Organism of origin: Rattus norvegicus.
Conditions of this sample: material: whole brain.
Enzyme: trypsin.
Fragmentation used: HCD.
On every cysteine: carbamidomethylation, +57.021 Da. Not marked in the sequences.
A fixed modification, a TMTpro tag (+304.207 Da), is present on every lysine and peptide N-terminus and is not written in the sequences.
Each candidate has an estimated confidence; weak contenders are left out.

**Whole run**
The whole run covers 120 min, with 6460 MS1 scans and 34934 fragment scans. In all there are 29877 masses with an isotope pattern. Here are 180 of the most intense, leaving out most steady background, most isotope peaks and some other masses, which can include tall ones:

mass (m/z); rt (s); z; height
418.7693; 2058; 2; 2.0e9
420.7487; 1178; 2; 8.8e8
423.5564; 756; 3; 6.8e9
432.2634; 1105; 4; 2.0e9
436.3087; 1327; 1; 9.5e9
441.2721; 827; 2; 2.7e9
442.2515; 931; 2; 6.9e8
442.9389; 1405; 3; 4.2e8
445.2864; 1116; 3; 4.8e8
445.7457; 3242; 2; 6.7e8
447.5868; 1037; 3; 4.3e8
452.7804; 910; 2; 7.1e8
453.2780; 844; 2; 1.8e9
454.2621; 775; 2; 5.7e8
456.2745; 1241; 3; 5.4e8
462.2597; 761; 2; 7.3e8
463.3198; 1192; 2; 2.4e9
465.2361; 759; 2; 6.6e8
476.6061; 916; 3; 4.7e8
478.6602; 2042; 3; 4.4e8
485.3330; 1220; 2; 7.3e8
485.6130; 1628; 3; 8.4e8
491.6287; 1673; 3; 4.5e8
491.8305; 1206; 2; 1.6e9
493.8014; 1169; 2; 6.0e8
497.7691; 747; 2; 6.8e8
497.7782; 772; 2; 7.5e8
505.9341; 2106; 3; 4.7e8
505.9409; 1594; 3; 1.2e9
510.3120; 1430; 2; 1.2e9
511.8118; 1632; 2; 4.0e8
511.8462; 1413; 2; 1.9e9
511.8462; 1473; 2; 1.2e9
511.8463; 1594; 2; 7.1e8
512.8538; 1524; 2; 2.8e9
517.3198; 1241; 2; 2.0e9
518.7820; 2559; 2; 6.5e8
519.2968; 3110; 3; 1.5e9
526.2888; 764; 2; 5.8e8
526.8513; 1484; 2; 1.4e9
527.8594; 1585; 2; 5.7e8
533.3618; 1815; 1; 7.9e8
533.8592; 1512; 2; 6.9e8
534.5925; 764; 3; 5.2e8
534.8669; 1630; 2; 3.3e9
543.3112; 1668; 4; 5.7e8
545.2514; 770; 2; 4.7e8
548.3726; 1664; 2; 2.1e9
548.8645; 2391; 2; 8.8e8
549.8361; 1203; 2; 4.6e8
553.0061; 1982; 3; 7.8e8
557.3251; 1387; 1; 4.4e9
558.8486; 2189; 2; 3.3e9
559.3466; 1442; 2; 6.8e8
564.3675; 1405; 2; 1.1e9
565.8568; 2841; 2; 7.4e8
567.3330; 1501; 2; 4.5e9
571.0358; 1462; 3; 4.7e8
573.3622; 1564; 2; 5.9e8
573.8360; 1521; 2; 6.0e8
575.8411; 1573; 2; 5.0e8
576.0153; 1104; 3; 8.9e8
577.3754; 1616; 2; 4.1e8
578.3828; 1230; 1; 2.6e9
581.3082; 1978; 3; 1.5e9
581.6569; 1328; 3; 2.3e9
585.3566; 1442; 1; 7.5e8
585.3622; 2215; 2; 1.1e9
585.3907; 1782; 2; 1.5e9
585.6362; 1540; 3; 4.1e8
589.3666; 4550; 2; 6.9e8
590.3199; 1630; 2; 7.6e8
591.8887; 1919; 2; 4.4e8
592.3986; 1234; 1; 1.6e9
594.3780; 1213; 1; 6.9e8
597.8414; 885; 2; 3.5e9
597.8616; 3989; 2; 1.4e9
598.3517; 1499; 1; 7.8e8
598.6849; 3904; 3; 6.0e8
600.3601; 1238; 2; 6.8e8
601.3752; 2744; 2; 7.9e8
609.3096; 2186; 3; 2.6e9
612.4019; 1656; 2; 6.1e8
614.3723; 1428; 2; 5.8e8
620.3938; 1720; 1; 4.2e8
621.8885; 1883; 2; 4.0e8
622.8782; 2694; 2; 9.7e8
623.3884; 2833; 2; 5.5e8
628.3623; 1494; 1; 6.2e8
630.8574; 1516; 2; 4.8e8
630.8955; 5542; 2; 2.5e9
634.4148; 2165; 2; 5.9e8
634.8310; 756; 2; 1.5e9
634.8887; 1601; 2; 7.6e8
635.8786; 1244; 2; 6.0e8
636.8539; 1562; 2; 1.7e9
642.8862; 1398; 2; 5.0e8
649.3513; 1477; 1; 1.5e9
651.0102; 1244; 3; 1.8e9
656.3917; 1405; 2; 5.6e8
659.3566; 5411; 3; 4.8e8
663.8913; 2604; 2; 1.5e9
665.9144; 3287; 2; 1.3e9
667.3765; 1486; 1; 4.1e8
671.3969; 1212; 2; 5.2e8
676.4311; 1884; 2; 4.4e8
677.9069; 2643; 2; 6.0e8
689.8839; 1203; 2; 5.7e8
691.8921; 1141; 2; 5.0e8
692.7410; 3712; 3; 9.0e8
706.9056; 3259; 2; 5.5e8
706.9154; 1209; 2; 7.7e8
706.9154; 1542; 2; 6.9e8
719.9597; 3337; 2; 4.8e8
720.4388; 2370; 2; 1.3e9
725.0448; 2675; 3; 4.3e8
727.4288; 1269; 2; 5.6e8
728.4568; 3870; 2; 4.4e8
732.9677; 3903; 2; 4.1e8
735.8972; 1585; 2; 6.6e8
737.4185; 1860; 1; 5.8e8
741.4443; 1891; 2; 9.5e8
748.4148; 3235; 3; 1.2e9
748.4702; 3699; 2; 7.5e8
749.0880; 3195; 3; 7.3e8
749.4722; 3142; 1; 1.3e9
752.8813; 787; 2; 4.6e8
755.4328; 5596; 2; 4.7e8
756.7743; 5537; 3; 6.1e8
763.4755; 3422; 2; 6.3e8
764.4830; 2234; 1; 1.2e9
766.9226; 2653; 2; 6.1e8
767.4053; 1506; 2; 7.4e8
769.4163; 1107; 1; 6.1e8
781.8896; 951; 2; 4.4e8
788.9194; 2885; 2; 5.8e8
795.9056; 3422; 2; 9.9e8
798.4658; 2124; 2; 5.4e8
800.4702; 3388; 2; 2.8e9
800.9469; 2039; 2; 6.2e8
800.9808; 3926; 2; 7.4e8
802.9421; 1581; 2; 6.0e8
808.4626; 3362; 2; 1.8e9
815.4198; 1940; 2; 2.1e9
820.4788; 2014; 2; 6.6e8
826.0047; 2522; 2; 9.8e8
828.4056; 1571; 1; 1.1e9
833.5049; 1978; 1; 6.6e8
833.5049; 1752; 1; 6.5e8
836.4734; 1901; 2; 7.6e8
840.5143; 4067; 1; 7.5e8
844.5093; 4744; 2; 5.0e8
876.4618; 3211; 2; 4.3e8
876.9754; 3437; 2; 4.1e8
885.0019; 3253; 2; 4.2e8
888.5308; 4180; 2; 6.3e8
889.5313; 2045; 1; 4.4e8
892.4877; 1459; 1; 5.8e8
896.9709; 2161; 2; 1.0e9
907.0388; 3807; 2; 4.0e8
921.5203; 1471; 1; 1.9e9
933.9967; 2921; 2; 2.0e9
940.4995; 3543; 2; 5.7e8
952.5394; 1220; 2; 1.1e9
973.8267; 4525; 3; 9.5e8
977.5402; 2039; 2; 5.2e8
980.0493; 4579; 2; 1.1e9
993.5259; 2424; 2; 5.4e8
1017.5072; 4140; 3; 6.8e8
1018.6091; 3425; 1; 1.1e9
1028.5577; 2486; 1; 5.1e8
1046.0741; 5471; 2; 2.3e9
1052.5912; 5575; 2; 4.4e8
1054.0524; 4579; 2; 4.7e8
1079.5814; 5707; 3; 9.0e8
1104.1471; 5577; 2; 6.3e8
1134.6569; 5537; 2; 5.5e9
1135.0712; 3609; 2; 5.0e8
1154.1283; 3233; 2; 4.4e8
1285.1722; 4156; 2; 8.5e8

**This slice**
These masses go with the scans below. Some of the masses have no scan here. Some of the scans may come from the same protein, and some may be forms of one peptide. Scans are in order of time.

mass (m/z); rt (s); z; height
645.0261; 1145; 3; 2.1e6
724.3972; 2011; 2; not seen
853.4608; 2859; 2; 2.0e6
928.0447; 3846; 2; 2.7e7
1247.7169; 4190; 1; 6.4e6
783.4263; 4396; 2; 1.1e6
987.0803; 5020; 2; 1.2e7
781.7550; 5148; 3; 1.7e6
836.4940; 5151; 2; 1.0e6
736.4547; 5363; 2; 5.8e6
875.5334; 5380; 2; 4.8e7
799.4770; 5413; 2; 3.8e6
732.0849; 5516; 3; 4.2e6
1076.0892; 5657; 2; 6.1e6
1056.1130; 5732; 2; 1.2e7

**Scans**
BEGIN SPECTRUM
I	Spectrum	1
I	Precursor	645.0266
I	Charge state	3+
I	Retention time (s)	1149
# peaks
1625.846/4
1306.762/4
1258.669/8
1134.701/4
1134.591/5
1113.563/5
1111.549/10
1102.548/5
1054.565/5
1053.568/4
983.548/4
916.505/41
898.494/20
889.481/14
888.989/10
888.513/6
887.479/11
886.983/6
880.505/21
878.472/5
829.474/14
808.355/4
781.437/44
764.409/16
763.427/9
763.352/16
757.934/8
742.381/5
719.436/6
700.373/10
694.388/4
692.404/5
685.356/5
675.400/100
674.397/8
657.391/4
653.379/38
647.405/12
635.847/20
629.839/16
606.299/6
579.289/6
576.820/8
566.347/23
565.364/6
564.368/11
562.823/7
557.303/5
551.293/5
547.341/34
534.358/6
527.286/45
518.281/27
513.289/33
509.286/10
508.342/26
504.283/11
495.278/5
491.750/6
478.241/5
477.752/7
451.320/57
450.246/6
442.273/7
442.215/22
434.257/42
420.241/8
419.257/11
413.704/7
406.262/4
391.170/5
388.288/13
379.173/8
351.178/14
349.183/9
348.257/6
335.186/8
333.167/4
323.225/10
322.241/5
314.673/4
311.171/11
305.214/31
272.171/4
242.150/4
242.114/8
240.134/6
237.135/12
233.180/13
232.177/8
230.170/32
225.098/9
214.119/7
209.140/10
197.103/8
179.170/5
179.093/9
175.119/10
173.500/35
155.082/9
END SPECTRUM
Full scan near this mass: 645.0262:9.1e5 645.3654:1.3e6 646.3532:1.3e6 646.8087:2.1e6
Fragment matches: y1 (451.320), y2 (566.347), y3 (653.379), y4 (781.437), y5 (880.505), y6++ (509.286), y9 (1258.669), y9++ (629.839), b1 (434.257), b2 (547.341), b3 (675.400), b5 (829.474), b6 (916.505), b7 (1053.568), b7++ (527.286), b8++ (576.820), y4-H2O (763.427), y4-NH3 (764.409), y10-NH3++ (685.356), b3-H2O (657.391), b6-H2O (898.494), b7-H2O++ (518.281), a1 (406.262), a3 (647.405), a6 (888.513), internal PG (155.082), internal SH-CO (197.103), internal HV-CO (209.140), internal SH (225.098), internal HV (237.135), internal PGS (242.114), internal LQ (242.150), internal PGSH (379.173), internal PGSHV (478.241), internal PGSHVQ (606.299), cleaved tag (305.214), b7 isotope (1054.565)
Proposed sequence: ELQPGSHVQSDK
Confidence: near certain

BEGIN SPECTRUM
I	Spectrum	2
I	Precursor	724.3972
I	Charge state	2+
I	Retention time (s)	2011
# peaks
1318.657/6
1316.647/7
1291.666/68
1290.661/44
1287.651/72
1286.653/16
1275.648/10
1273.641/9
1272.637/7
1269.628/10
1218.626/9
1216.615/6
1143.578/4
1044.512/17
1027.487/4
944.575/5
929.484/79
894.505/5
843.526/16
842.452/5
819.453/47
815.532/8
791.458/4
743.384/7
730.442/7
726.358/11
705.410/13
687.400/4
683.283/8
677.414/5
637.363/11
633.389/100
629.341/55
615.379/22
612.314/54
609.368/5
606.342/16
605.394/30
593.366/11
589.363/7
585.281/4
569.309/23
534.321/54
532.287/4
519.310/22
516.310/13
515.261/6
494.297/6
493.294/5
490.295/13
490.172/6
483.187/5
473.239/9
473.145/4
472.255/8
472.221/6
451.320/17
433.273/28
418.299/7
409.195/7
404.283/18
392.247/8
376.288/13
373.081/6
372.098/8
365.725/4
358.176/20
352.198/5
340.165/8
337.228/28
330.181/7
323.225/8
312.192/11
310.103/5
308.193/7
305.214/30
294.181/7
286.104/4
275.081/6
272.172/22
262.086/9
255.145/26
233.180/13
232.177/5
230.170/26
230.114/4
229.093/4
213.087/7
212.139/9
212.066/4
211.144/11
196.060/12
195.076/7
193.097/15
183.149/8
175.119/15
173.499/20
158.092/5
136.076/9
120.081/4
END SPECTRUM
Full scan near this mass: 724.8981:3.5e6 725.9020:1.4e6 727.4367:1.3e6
Fragment matches: y1 (175.119), y2 (272.172), y4 (532.287), y5 (629.341), y6 (743.384), y7 (842.452), y8 (929.484), y9 (1044.512), b1 (404.283), b2 (519.310), b3 (606.342), b4 (705.410), b5 (819.453), y1-NH3 (158.092), y2-NH3 (255.145), y4-NH3 (515.261), y5-NH3 (612.314), y6-NH3 (726.358), y9-NH3 (1027.487), b4-H2O (687.400), a1 (376.288), a4 (677.414), a5 (791.458), internal PPY (358.176), internal NPPY (472.221), immonium Y (136.076), cleaved tag (305.214)
Proposed sequence: VDSVNPPYPR
Confidence: near certain

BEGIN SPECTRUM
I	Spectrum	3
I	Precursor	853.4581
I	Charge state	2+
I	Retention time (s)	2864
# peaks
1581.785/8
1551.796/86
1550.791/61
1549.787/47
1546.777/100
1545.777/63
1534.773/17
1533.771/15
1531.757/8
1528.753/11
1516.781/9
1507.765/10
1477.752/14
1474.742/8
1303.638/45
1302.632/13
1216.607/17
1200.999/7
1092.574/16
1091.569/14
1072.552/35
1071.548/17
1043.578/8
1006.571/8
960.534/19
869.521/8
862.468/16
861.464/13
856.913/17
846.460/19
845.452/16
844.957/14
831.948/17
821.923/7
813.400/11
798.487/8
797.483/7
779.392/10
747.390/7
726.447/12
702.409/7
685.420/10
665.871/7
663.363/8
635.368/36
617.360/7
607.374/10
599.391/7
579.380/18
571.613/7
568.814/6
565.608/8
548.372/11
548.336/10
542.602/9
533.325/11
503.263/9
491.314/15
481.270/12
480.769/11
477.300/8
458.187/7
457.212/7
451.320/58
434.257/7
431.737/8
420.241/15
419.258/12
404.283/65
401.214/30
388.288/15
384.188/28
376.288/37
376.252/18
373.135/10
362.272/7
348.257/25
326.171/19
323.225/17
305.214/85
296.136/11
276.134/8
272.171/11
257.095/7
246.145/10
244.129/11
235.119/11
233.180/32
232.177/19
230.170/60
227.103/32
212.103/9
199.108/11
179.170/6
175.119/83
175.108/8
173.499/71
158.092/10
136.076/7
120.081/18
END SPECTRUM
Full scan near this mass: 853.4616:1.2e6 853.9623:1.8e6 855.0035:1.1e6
Fragment matches: y1 (175.119), y3 (401.214), y7 (845.452), y9 (1071.548), y12 (1302.632), b1 (404.283), b2 (491.314), b3 (548.336), b4 (635.368), b6 (861.464), b7 (960.534), b8 (1091.569), y1-NH3 (158.092), y3-NH3 (384.188), b4-H2O (617.360), a1 (376.288), a4 (607.374), internal PEV (326.171), internal PEVM (457.212), cleaved tag (305.214), b8 isotope (1092.574)
Proposed sequence: VSGSPEVMLTPER
Confidence: near certain

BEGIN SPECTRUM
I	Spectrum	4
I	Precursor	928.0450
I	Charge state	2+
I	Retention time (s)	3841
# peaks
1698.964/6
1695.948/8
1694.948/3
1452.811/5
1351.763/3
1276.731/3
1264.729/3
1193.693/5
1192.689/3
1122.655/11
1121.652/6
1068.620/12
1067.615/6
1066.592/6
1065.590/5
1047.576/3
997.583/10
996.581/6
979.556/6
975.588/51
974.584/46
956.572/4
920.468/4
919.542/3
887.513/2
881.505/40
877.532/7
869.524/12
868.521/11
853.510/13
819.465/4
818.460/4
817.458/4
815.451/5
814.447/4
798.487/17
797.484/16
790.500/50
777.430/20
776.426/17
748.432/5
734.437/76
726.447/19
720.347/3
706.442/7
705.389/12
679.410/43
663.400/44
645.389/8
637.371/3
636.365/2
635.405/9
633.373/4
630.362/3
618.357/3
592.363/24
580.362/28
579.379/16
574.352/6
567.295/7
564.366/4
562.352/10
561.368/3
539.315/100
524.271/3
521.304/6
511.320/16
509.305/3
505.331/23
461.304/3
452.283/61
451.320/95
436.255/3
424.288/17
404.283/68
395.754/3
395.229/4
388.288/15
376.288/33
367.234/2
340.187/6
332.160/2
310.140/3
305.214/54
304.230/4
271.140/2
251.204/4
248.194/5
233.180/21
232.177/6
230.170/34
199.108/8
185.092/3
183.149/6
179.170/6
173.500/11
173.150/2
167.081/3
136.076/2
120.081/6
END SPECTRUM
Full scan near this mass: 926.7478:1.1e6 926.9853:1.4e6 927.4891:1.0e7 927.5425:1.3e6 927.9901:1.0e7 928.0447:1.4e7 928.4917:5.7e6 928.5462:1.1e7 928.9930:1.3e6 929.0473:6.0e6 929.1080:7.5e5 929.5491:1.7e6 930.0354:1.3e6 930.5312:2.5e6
Fragment matches: y1 (451.320), y2 (580.362), y4 (790.500), y5 (877.532), y6 (974.584), y7 (1121.652), y8 (1192.689), b1 (404.283), b2 (505.331), b3 (592.363), b4 (663.400), b5 (734.437), b6 (881.505), b8 (1065.590), y2-H2O (562.352), y6-H2O (956.572), b3-H2O (574.352), b4-H2O (645.389), b8-H2O (1047.576), a1 (376.288), a3 (564.366), a4 (635.405), a5 (706.442), a6 (853.510), internal PS-H2O (167.081), internal PS (185.092), internal FPS (332.160), internal PIE (340.187), internal PSPI (395.229), internal PSPIE (524.271), immonium F (120.081), cleaved tag (305.214), y6 isotope (975.588), b8 isotope (1066.592)
Proposed sequence: VTSAAFPSPIEK
Confidence: near certain

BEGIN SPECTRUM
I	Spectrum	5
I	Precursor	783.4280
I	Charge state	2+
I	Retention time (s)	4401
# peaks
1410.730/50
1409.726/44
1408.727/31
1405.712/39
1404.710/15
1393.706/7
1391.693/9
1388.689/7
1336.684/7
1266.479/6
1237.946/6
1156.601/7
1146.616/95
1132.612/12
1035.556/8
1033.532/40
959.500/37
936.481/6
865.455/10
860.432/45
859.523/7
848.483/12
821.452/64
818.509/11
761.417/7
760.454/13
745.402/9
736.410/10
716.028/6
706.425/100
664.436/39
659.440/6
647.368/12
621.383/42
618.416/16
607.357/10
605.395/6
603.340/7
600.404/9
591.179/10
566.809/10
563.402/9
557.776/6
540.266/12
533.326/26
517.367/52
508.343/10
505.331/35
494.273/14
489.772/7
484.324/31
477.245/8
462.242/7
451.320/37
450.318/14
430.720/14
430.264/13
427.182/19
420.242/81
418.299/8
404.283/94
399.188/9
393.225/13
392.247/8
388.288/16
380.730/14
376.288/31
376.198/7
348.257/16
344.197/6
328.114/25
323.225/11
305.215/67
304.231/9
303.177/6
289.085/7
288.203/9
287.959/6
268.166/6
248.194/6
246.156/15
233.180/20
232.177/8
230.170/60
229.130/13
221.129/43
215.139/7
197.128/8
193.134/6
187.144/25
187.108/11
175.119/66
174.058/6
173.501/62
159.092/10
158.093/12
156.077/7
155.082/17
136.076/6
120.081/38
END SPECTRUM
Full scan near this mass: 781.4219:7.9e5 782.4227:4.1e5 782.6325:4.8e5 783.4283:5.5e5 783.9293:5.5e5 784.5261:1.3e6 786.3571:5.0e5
Fragment matches: y1 (175.119), y2 (246.156), y3 (393.225), y4 (494.273), y5 (607.357), y6 (706.425), y7 (821.452), y8 (936.481), y9 (1033.532), y10 (1146.616), b1 (420.242), b2 (533.326), b4 (745.402), b5 (860.432), b6 (959.500), y1-NH3 (158.093), y2-NH3 (229.130), y3-NH3 (376.198), y4-NH3 (477.245), a1 (392.247), a2 (505.331), internal PDD (328.114), internal PDDV (427.182), internal PDDVI (540.266), immonium F (120.081), cleaved tag (305.215)
Proposed sequence: DLPDDVITFAR
Confidence: near certain

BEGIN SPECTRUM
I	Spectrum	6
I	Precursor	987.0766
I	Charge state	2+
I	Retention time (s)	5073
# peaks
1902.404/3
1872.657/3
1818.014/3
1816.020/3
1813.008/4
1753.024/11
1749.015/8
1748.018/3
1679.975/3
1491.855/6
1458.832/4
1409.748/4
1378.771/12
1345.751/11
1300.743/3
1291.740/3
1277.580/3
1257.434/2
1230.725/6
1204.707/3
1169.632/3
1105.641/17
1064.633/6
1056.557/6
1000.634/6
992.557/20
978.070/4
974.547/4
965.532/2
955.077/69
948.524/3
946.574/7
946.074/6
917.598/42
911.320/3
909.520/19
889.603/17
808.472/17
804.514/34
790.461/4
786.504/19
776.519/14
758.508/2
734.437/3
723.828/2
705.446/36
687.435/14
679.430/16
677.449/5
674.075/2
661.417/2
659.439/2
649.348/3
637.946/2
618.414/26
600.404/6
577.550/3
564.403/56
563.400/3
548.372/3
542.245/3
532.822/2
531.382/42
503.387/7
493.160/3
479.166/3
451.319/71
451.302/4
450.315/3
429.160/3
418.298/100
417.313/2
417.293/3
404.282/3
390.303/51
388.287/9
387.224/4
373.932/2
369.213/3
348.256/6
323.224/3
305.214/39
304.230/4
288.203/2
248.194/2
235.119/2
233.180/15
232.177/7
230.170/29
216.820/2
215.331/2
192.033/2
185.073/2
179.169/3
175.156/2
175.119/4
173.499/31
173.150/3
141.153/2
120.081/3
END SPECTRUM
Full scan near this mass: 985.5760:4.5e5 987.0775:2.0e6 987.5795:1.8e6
Fragment matches: y1 (451.319), y2 (564.403), y3 (679.430), y4 (808.472), y5 (909.520), y6 (1056.557), y7 (1169.632), b1 (418.298), b2 (531.382), b3 (618.414), b4 (705.446), b5 (804.514), b6 (917.598), b7 (1064.633), b10 (1409.748), y3-H2O (661.417), y4-H2O (790.461), y6-CH4SO (992.557), y7-CH4SO (1105.641), y8-CH4SO (1204.707), y9-CH4SO (1291.740), y10-CH4SO (1378.771), y11-CH4SO (1491.855), b3-H2O (600.404), b4-H2O (687.435), b5-H2O (786.504), b7-CH4SO (1000.634), b9-CH4SO (1230.725), b10-CH4SO (1345.751), b11-CH4SO (1458.832), a1 (390.303), a2 (503.387), a4 (677.449), a5 (776.519), a6 (889.603), parent-CH4SO++ (955.077), parent-H2O++ (978.070), internal ISSV (387.224), internal M(ox)TED (493.160), cleaved tag (305.214)
Proposed sequence: IISSVIM(ox)TEDIK
Confidence: near certain

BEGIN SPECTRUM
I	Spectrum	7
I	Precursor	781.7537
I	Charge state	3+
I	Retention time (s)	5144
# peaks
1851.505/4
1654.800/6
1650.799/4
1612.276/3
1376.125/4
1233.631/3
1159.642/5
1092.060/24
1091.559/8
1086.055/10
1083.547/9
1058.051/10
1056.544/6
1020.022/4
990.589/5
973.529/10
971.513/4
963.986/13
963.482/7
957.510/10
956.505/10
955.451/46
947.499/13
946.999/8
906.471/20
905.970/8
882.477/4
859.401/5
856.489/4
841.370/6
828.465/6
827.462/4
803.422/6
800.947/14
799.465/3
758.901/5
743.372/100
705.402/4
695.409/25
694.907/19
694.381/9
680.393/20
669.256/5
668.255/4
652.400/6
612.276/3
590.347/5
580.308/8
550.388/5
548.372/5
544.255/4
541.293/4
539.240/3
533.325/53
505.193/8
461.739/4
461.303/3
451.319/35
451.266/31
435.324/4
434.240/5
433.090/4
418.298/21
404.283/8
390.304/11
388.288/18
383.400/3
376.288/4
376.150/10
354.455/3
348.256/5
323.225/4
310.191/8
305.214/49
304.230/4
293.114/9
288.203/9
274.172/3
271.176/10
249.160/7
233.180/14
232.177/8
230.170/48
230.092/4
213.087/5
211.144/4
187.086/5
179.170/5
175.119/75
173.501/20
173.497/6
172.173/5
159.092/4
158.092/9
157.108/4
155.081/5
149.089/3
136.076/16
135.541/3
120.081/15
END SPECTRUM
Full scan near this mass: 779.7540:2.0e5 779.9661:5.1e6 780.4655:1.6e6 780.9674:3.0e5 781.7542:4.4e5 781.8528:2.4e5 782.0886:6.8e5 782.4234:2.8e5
Fragment matches: y1 (175.119), y2 (288.203), y3 (451.266), y4 (580.308), y5 (743.372), y7 (955.451), y8++ (694.381), y9++ (758.901), y11++ (905.970), y12++ (963.482), b1 (418.298), b2 (533.325), b3 (680.393), b4 (827.462), b5 (956.505), b6++ (694.907), b8++ (800.947), b9++ (882.477), b10++ (946.999), y1-H2O (157.108), y1-NH3 (158.092), y2-NH3 (271.176), y3-NH3 (434.240), y6-NH3 (841.370), b11-NH3++ (1020.022), a1 (390.304), a3 (652.400), a4 (799.465), internal PD (213.087), internal YE (293.114), internal PDY (376.150), internal PDYE (505.193), internal PDYEY (668.255), internal FFEK (856.489), immonium F (120.081), immonium Y (136.076), cleaved tag (305.214), b6++ isotope (695.409), b10++ isotope (947.499), b5 isotope (957.510), y12++ isotope (963.986)
Proposed sequence: LDFFEKPDYEYLR
Confidence: near certain

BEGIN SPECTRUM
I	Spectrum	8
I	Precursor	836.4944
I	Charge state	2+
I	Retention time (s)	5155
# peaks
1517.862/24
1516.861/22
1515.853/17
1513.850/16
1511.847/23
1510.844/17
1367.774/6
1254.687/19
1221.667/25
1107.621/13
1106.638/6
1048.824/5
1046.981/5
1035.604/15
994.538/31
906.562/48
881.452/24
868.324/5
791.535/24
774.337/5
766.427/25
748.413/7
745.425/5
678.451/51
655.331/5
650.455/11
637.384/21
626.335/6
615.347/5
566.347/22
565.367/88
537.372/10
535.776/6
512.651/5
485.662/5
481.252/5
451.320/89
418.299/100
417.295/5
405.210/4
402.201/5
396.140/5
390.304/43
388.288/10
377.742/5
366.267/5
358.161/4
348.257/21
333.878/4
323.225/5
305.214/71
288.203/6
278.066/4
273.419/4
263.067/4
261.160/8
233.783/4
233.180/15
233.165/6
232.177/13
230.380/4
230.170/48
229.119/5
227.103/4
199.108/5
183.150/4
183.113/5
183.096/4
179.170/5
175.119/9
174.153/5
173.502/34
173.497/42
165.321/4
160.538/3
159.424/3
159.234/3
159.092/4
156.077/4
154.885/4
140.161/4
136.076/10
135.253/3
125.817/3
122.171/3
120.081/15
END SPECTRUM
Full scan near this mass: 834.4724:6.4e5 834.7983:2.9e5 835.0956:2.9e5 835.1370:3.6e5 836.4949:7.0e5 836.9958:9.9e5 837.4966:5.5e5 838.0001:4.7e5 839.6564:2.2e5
Fragment matches: y1 (451.320), y2 (566.347), y3 (637.384), y4 (766.427), y5 (881.452), y6 (994.538), y7 (1107.621), y8 (1254.687), b1 (418.299), b2 (565.367), b3 (678.451), b4 (791.535), b5 (906.562), b6 (1035.604), b7 (1106.638), b8 (1221.667), y4-H2O (748.413), a1 (390.304), a2 (537.372), a3 (650.455), internal LD (229.119), internal FI-CO (233.165), internal FI (261.160), internal LDE (358.161), immonium F (120.081), cleaved tag (305.214)
Proposed sequence: LFILDEADK
Confidence: near certain

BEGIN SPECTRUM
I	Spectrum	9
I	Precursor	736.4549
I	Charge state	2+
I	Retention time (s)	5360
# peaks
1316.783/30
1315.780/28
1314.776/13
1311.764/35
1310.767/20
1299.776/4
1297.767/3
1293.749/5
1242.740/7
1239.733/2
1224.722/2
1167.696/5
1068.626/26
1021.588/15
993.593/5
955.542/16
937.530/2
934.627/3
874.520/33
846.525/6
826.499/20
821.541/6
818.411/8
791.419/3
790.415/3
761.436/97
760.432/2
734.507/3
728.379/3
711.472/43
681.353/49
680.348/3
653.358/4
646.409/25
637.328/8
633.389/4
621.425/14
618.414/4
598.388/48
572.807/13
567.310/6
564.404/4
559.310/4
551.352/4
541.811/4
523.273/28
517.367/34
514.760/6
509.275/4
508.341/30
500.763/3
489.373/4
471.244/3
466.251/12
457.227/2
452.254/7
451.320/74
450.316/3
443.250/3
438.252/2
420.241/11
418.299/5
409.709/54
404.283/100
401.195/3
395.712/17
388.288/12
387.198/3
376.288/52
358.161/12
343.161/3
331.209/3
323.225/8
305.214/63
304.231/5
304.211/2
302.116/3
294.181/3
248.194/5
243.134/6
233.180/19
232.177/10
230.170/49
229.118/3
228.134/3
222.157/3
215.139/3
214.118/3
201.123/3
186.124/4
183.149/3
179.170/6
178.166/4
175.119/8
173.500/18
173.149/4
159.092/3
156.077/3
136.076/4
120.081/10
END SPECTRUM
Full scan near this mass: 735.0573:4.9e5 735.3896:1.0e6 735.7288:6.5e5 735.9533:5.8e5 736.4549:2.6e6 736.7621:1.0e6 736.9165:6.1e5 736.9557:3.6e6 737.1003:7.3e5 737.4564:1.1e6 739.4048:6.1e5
Fragment matches: y1 (451.320), y2 (564.404), y3 (711.472), y4 (826.499), y5 (955.542), y6 (1068.626), b1 (404.283), b2 (517.367), b3 (646.409), b4 (761.436), b6 (1021.588), y5-H2O (937.530), a1 (376.288), a2 (489.373), a3 (618.414), a6 (993.593), internal LED (358.161), immonium F (120.081), cleaved tag (305.214)
Proposed sequence: VLEDFLK
Confidence: near certain
Likely interfering peptide: DFNHINVELSLLGK (3+, m/z 736.43): y2 (508.341), b2 (567.310), y3 (621.425), b3 (681.353), y4 (734.507), b4 (818.411), y5 (821.541), y6 (934.627)

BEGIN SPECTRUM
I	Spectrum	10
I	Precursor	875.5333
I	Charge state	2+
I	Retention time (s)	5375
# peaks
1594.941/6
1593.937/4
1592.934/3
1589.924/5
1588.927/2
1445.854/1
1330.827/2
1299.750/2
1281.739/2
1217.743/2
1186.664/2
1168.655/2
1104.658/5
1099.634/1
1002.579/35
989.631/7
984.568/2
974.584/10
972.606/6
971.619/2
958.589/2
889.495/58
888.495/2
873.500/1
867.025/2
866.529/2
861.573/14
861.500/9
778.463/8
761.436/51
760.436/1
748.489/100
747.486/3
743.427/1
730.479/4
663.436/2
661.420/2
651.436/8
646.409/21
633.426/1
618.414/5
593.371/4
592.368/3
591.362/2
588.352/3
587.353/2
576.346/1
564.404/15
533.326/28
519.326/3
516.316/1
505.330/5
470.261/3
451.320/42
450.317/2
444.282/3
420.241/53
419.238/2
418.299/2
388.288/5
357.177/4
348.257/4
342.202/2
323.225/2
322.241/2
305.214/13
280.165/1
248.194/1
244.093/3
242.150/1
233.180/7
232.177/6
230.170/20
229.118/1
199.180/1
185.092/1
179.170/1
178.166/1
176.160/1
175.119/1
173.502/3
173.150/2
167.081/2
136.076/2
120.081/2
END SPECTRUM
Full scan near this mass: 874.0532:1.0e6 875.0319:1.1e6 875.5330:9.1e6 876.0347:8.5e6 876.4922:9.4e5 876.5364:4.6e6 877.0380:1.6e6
Fragment matches: y1 (451.320), y2 (564.404), y3 (651.436), y4 (748.489), y5 (861.573), y6 (989.631), y7 (1104.658), y8 (1217.743), y9 (1330.827), b1 (420.241), b2 (533.326), b3 (646.409), b4 (761.436), b5 (889.495), b6 (1002.579), b7 (1099.634), b8 (1186.664), b9 (1299.750), y3-H2O (633.426), y4-H2O (730.479), y6-H2O (971.619), y6-NH3 (972.606), b4-H2O (743.427), b6-H2O (984.568), b8-H2O (1168.655), b9-H2O (1281.739), a2 (505.330), a3 (618.414), a5 (861.500), a6 (974.584), parent-H2O++ (866.529), parent-NH3++ (867.025), internal PS-H2O (167.081), internal PS (185.092), internal LD (229.118), internal QL (242.150), internal DQ (244.093), internal LLD (342.202), internal LDQ (357.177), internal LLDQ (470.261), cleaved tag (305.214)
Proposed sequence: DLLDQLPSLK
Confidence: near certain

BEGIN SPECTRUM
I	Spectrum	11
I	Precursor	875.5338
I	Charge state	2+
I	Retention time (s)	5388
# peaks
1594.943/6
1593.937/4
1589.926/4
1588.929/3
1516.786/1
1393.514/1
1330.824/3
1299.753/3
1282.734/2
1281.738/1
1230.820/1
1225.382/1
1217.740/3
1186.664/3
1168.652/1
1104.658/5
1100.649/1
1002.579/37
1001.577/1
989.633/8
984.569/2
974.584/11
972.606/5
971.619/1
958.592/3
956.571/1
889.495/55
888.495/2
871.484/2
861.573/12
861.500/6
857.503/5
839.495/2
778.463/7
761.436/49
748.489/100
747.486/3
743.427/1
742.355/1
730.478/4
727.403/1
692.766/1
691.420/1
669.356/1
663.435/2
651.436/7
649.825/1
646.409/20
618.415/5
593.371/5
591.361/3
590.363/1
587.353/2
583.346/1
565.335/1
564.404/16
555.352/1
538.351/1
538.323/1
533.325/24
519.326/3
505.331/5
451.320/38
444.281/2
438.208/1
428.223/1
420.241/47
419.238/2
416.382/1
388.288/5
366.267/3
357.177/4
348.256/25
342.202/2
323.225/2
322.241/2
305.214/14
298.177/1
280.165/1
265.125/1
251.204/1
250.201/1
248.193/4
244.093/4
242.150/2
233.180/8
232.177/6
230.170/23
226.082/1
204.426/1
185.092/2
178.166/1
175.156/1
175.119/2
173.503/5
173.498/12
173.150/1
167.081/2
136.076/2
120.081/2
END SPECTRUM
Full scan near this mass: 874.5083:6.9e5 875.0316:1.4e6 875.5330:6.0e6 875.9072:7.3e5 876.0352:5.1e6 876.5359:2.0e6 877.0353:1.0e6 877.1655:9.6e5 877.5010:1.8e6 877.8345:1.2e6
The same precursor as scan 10 and at about the same time. The peaks in common include that scan's y2, y3, y4, y5, y6, y7, y8 and y9.
Fragment matches: y1 (451.320), y2 (564.404), y3 (651.436), y4 (748.489), y5 (861.573), y6 (989.633), y7 (1104.658), y8 (1217.740), y9 (1330.824), b1 (420.241), b2 (533.325), b3 (646.409), b4 (761.436), b5 (889.495), b6 (1002.579), b8 (1186.664), b9 (1299.753), y4-H2O (730.478), y6-H2O (971.619), y6-NH3 (972.606), b4-H2O (743.427), b5-H2O (871.484), b6-H2O (984.569), b8-H2O (1168.652), b9-H2O (1281.738), a2 (505.331), a3 (618.415), a5 (861.500), a6 (974.584), internal PS-H2O (167.081), internal PS (185.092), internal QL (242.150), internal DQ (244.093), internal LPS-H2O (280.165), internal LPS (298.177), internal LLD (342.202), internal LDQ (357.177), cleaved tag (305.214), b9-H2O isotope (1282.734)
Proposed sequence: DLLDQLPSLK
Confidence: near certain

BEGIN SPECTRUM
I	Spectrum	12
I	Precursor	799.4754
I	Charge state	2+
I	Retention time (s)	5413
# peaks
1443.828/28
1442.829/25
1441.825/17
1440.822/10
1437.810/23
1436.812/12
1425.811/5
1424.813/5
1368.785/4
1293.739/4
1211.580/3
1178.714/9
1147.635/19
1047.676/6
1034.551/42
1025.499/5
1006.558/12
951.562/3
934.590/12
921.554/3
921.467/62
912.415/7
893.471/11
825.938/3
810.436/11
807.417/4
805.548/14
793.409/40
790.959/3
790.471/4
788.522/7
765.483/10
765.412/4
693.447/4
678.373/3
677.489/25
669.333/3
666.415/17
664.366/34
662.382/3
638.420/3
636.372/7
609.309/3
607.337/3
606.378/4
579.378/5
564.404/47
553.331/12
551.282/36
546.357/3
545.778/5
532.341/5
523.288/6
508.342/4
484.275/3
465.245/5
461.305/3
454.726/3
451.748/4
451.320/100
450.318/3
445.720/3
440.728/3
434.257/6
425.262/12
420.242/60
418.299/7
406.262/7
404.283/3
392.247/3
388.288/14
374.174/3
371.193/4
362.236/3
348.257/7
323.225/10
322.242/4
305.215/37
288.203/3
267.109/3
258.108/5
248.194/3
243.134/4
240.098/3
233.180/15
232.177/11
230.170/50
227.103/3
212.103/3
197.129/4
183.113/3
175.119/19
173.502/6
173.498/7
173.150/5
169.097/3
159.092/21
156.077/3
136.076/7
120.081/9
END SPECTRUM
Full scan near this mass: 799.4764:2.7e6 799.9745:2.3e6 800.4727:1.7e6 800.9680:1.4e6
Fragment matches: y1 (451.320), y2 (564.404), y3 (677.489), y4 (805.548), y5 (934.590), y6 (1047.676), y7 (1178.714), b1 (420.242), b2 (551.282), b3 (664.366), b4 (793.409), b5 (921.467), b6 (1034.551), b7 (1147.635), y4-NH3 (788.522), a1 (392.247), a2 (523.288), a3 (636.372), a4 (765.412), a5 (893.471), a6 (1006.558), parent-H2O++ (790.471), parent-NH3++ (790.959), internal EQ-H2O (240.098), internal LE (243.134), internal EQ (258.108), internal LEQ (371.193), internal MLE (374.174), internal LEQL (484.275), cleaved tag (305.215)
Proposed sequence: DMLEQLLK
Confidence: near certain

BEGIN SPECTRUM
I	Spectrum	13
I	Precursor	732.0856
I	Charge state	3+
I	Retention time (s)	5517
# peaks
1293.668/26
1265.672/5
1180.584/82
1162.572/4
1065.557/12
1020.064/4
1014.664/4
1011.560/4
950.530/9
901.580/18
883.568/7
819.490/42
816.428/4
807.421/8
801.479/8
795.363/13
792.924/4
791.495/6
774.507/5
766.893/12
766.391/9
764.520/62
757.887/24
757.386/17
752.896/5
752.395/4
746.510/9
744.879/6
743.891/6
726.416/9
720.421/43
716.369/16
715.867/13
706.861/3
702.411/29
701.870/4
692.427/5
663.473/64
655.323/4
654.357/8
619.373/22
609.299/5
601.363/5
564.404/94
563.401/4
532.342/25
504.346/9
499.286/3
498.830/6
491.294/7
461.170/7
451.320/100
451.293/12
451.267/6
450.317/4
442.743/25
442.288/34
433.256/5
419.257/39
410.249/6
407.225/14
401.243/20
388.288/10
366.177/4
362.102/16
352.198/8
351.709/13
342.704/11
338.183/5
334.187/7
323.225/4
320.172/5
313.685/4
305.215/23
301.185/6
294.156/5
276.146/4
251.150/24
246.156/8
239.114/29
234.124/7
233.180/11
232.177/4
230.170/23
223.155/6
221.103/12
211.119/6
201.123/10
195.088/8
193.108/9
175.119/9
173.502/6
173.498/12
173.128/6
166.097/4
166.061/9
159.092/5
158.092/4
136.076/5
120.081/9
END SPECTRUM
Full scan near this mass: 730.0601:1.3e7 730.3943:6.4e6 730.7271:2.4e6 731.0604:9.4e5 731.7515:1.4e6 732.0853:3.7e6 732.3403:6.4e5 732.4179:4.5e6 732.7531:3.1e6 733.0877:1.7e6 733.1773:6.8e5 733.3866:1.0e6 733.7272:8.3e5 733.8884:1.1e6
Fragment matches: y1 (451.320), y2 (564.404), y3 (663.473), y4 (764.520), y5 (901.580), y5++ (451.293), y6 (1014.664), b1 (419.257), b2 (532.342), b3 (619.373), b4 (720.421), b5 (819.490), b6 (950.530), b7 (1065.557), b8 (1180.584), b9 (1293.668), b10++ (715.867), b11++ (766.391), y4-H2O (746.510), y5-H2O (883.568), y5-H2O++ (442.288), y6-H2O++ (498.830), b3-H2O (601.363), b4-H2O (702.411), b5-H2O (801.479), b8-H2O (1162.572), b10-H2O++ (706.861), b11-H2O++ (757.386), a2 (504.346), a4 (692.427), a5 (791.495), a9 (1265.672), parent-NH3+++ (726.416), internal LS-CO (173.128), internal LS (201.123), internal HT-CO (211.119), internal HT-H2O (221.103), internal IH-CO (223.155), internal HT (239.114), internal IH (251.150), internal HTV-H2O (320.172), internal IHT-H2O (334.187), internal HTV (338.183), internal IHT (352.198), internal MDD (362.102), internal DIH (366.177), internal IHTV (451.267), internal VMDD (461.170), cleaved tag (305.215), b10++ isotope (716.369), b11-H2O++ isotope (757.887), b11++ isotope (766.893)
Proposed sequence: NLSTVMDDIHTVLK
Confidence: near certain

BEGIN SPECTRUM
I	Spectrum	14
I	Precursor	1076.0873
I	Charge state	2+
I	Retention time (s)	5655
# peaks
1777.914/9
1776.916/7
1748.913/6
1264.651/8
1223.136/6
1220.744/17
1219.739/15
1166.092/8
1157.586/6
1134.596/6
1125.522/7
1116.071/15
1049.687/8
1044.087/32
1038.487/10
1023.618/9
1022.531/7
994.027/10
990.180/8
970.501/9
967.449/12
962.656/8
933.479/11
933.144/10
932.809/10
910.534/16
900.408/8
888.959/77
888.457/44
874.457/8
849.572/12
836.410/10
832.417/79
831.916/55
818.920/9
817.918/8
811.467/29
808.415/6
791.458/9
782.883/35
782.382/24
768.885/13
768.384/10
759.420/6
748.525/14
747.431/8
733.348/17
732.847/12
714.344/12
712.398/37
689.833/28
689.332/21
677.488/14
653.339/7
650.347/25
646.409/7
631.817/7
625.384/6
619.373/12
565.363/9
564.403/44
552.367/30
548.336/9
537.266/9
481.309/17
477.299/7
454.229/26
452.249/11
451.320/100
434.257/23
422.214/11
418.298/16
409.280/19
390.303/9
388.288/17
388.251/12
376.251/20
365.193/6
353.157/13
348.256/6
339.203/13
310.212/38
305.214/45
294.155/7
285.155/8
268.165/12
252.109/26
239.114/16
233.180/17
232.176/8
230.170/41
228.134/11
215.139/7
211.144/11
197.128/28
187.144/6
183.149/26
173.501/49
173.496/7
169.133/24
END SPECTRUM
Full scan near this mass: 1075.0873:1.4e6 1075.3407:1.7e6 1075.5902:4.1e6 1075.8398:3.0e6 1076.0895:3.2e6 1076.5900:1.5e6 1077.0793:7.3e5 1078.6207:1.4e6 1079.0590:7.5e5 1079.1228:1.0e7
Fragment matches: y1 (451.320), y2 (564.403), y3 (677.488), y4 (748.525), y5 (849.572), y6 (962.656), y7 (1049.687), b1 (452.249), b3 (714.344), b5 (900.408), b3-CH4SO (650.347), b5-CH4SO (836.410), b6-CH4SO (967.449), b7-CH4SO (1038.487), b8-CH4SO (1125.522), parent-CH4SO++ (1044.087), cleaved tag (305.214)
Proposed sequence: M(ox)FDGEMASLTAILK
Confidence: very likely

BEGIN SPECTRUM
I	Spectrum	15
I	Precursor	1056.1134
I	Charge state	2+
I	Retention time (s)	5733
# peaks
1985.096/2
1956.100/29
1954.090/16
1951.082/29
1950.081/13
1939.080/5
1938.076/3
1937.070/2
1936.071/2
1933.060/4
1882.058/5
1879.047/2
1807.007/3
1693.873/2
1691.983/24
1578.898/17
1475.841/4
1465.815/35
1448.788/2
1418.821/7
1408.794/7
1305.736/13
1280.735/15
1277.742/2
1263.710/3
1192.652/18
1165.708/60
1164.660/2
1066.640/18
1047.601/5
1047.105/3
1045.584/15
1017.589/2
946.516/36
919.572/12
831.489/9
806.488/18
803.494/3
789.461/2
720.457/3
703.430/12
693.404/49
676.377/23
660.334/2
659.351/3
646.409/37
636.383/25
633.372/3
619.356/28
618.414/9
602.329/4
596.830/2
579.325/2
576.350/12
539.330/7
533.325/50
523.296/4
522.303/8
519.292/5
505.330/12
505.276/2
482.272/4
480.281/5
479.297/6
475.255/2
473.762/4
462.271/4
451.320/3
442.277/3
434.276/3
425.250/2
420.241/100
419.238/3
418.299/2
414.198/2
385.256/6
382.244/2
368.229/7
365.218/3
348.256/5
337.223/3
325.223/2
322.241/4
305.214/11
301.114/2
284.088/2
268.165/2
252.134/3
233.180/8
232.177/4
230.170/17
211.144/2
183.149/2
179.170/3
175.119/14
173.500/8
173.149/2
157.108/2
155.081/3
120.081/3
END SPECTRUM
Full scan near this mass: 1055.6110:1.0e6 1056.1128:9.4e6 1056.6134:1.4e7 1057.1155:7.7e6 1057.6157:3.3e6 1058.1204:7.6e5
Fragment matches: y1 (175.119), y3 (385.256), y4 (442.277), y5 (539.330), y6 (636.383), y7 (693.404), y8 (806.488), y9 (919.572), y10 (1066.640), y11 (1165.708), y12 (1280.735), y13 (1408.794), y14 (1465.815), y15 (1578.898), y16 (1691.983), b1 (420.241), b2 (533.325), b3 (646.409), b4 (703.430), b5 (831.489), b6 (946.516), b7 (1045.584), b8 (1192.652), b9 (1305.736), b10 (1418.821), b11 (1475.841), y1-H2O (157.108), y3-NH3 (368.229), y4-NH3 (425.250), y5-NH3 (522.303), y6-NH3 (619.356), y7-NH3 (676.377), y8-NH3 (789.461), y12-NH3 (1263.710), y14-NH3 (1448.788), b15-NH3 (1807.007), a2 (505.330), a3 (618.414), a5 (803.494), a7 (1017.589), a8 (1164.660), a9 (1277.742), parent-H2O++ (1047.105), parent-NH3++ (1047.601), internal GP (155.081), internal PL-CO (183.149), internal PL (211.144), internal GPP (252.134), internal IGP (268.165), internal GQD (301.114), internal IGPP (365.218), internal LGQD (414.198), internal PPGPL (462.271), internal DVFL (475.255), immonium F (120.081), cleaved tag (305.214)
Proposed sequence: DLLGQDVFLIGPPGPLR
Confidence: near certain

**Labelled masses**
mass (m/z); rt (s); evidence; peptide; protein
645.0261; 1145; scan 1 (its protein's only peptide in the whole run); ELQPGSHVQSDK; Chdh (rests on one peptide)
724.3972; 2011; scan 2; VDSVNPPYPR; Vtn
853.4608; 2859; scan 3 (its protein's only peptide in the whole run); VSGSPEVMLTPER; D2hgdh (rests on one peptide)
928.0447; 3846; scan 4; VTSAAFPSPIEK; Ig gamma-1 chain C region (P20759)
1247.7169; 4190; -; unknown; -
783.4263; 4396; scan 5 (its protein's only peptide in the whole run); DLPDDVITFAR; Sema3a (rests on one peptide)
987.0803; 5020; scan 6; IISSVIM(ox)TEDIK; Eif4g1
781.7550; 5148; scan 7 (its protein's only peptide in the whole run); LDFFEKPDYEYLR; Csnk1g1 (rests on one peptide)
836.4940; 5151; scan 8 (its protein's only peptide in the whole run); LFILDEADK; Ddx20 (rests on one peptide)
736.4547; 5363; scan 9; VLEDFLK; Pfkfb1
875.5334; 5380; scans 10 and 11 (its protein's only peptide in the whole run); DLLDQLPSLK; Tpbg (rests on one peptide)
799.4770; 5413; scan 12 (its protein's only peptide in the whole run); DMLEQLLK; Daam2 (rests on one peptide)
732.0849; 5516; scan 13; NLSTVMDDIHTVLK; Ccar1
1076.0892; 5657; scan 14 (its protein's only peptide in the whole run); M(ox)FDGEMASLTAILK; Fn3krp (rests on one peptide)
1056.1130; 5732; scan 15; DLLGQDVFLIGPPGPLR; Vwa8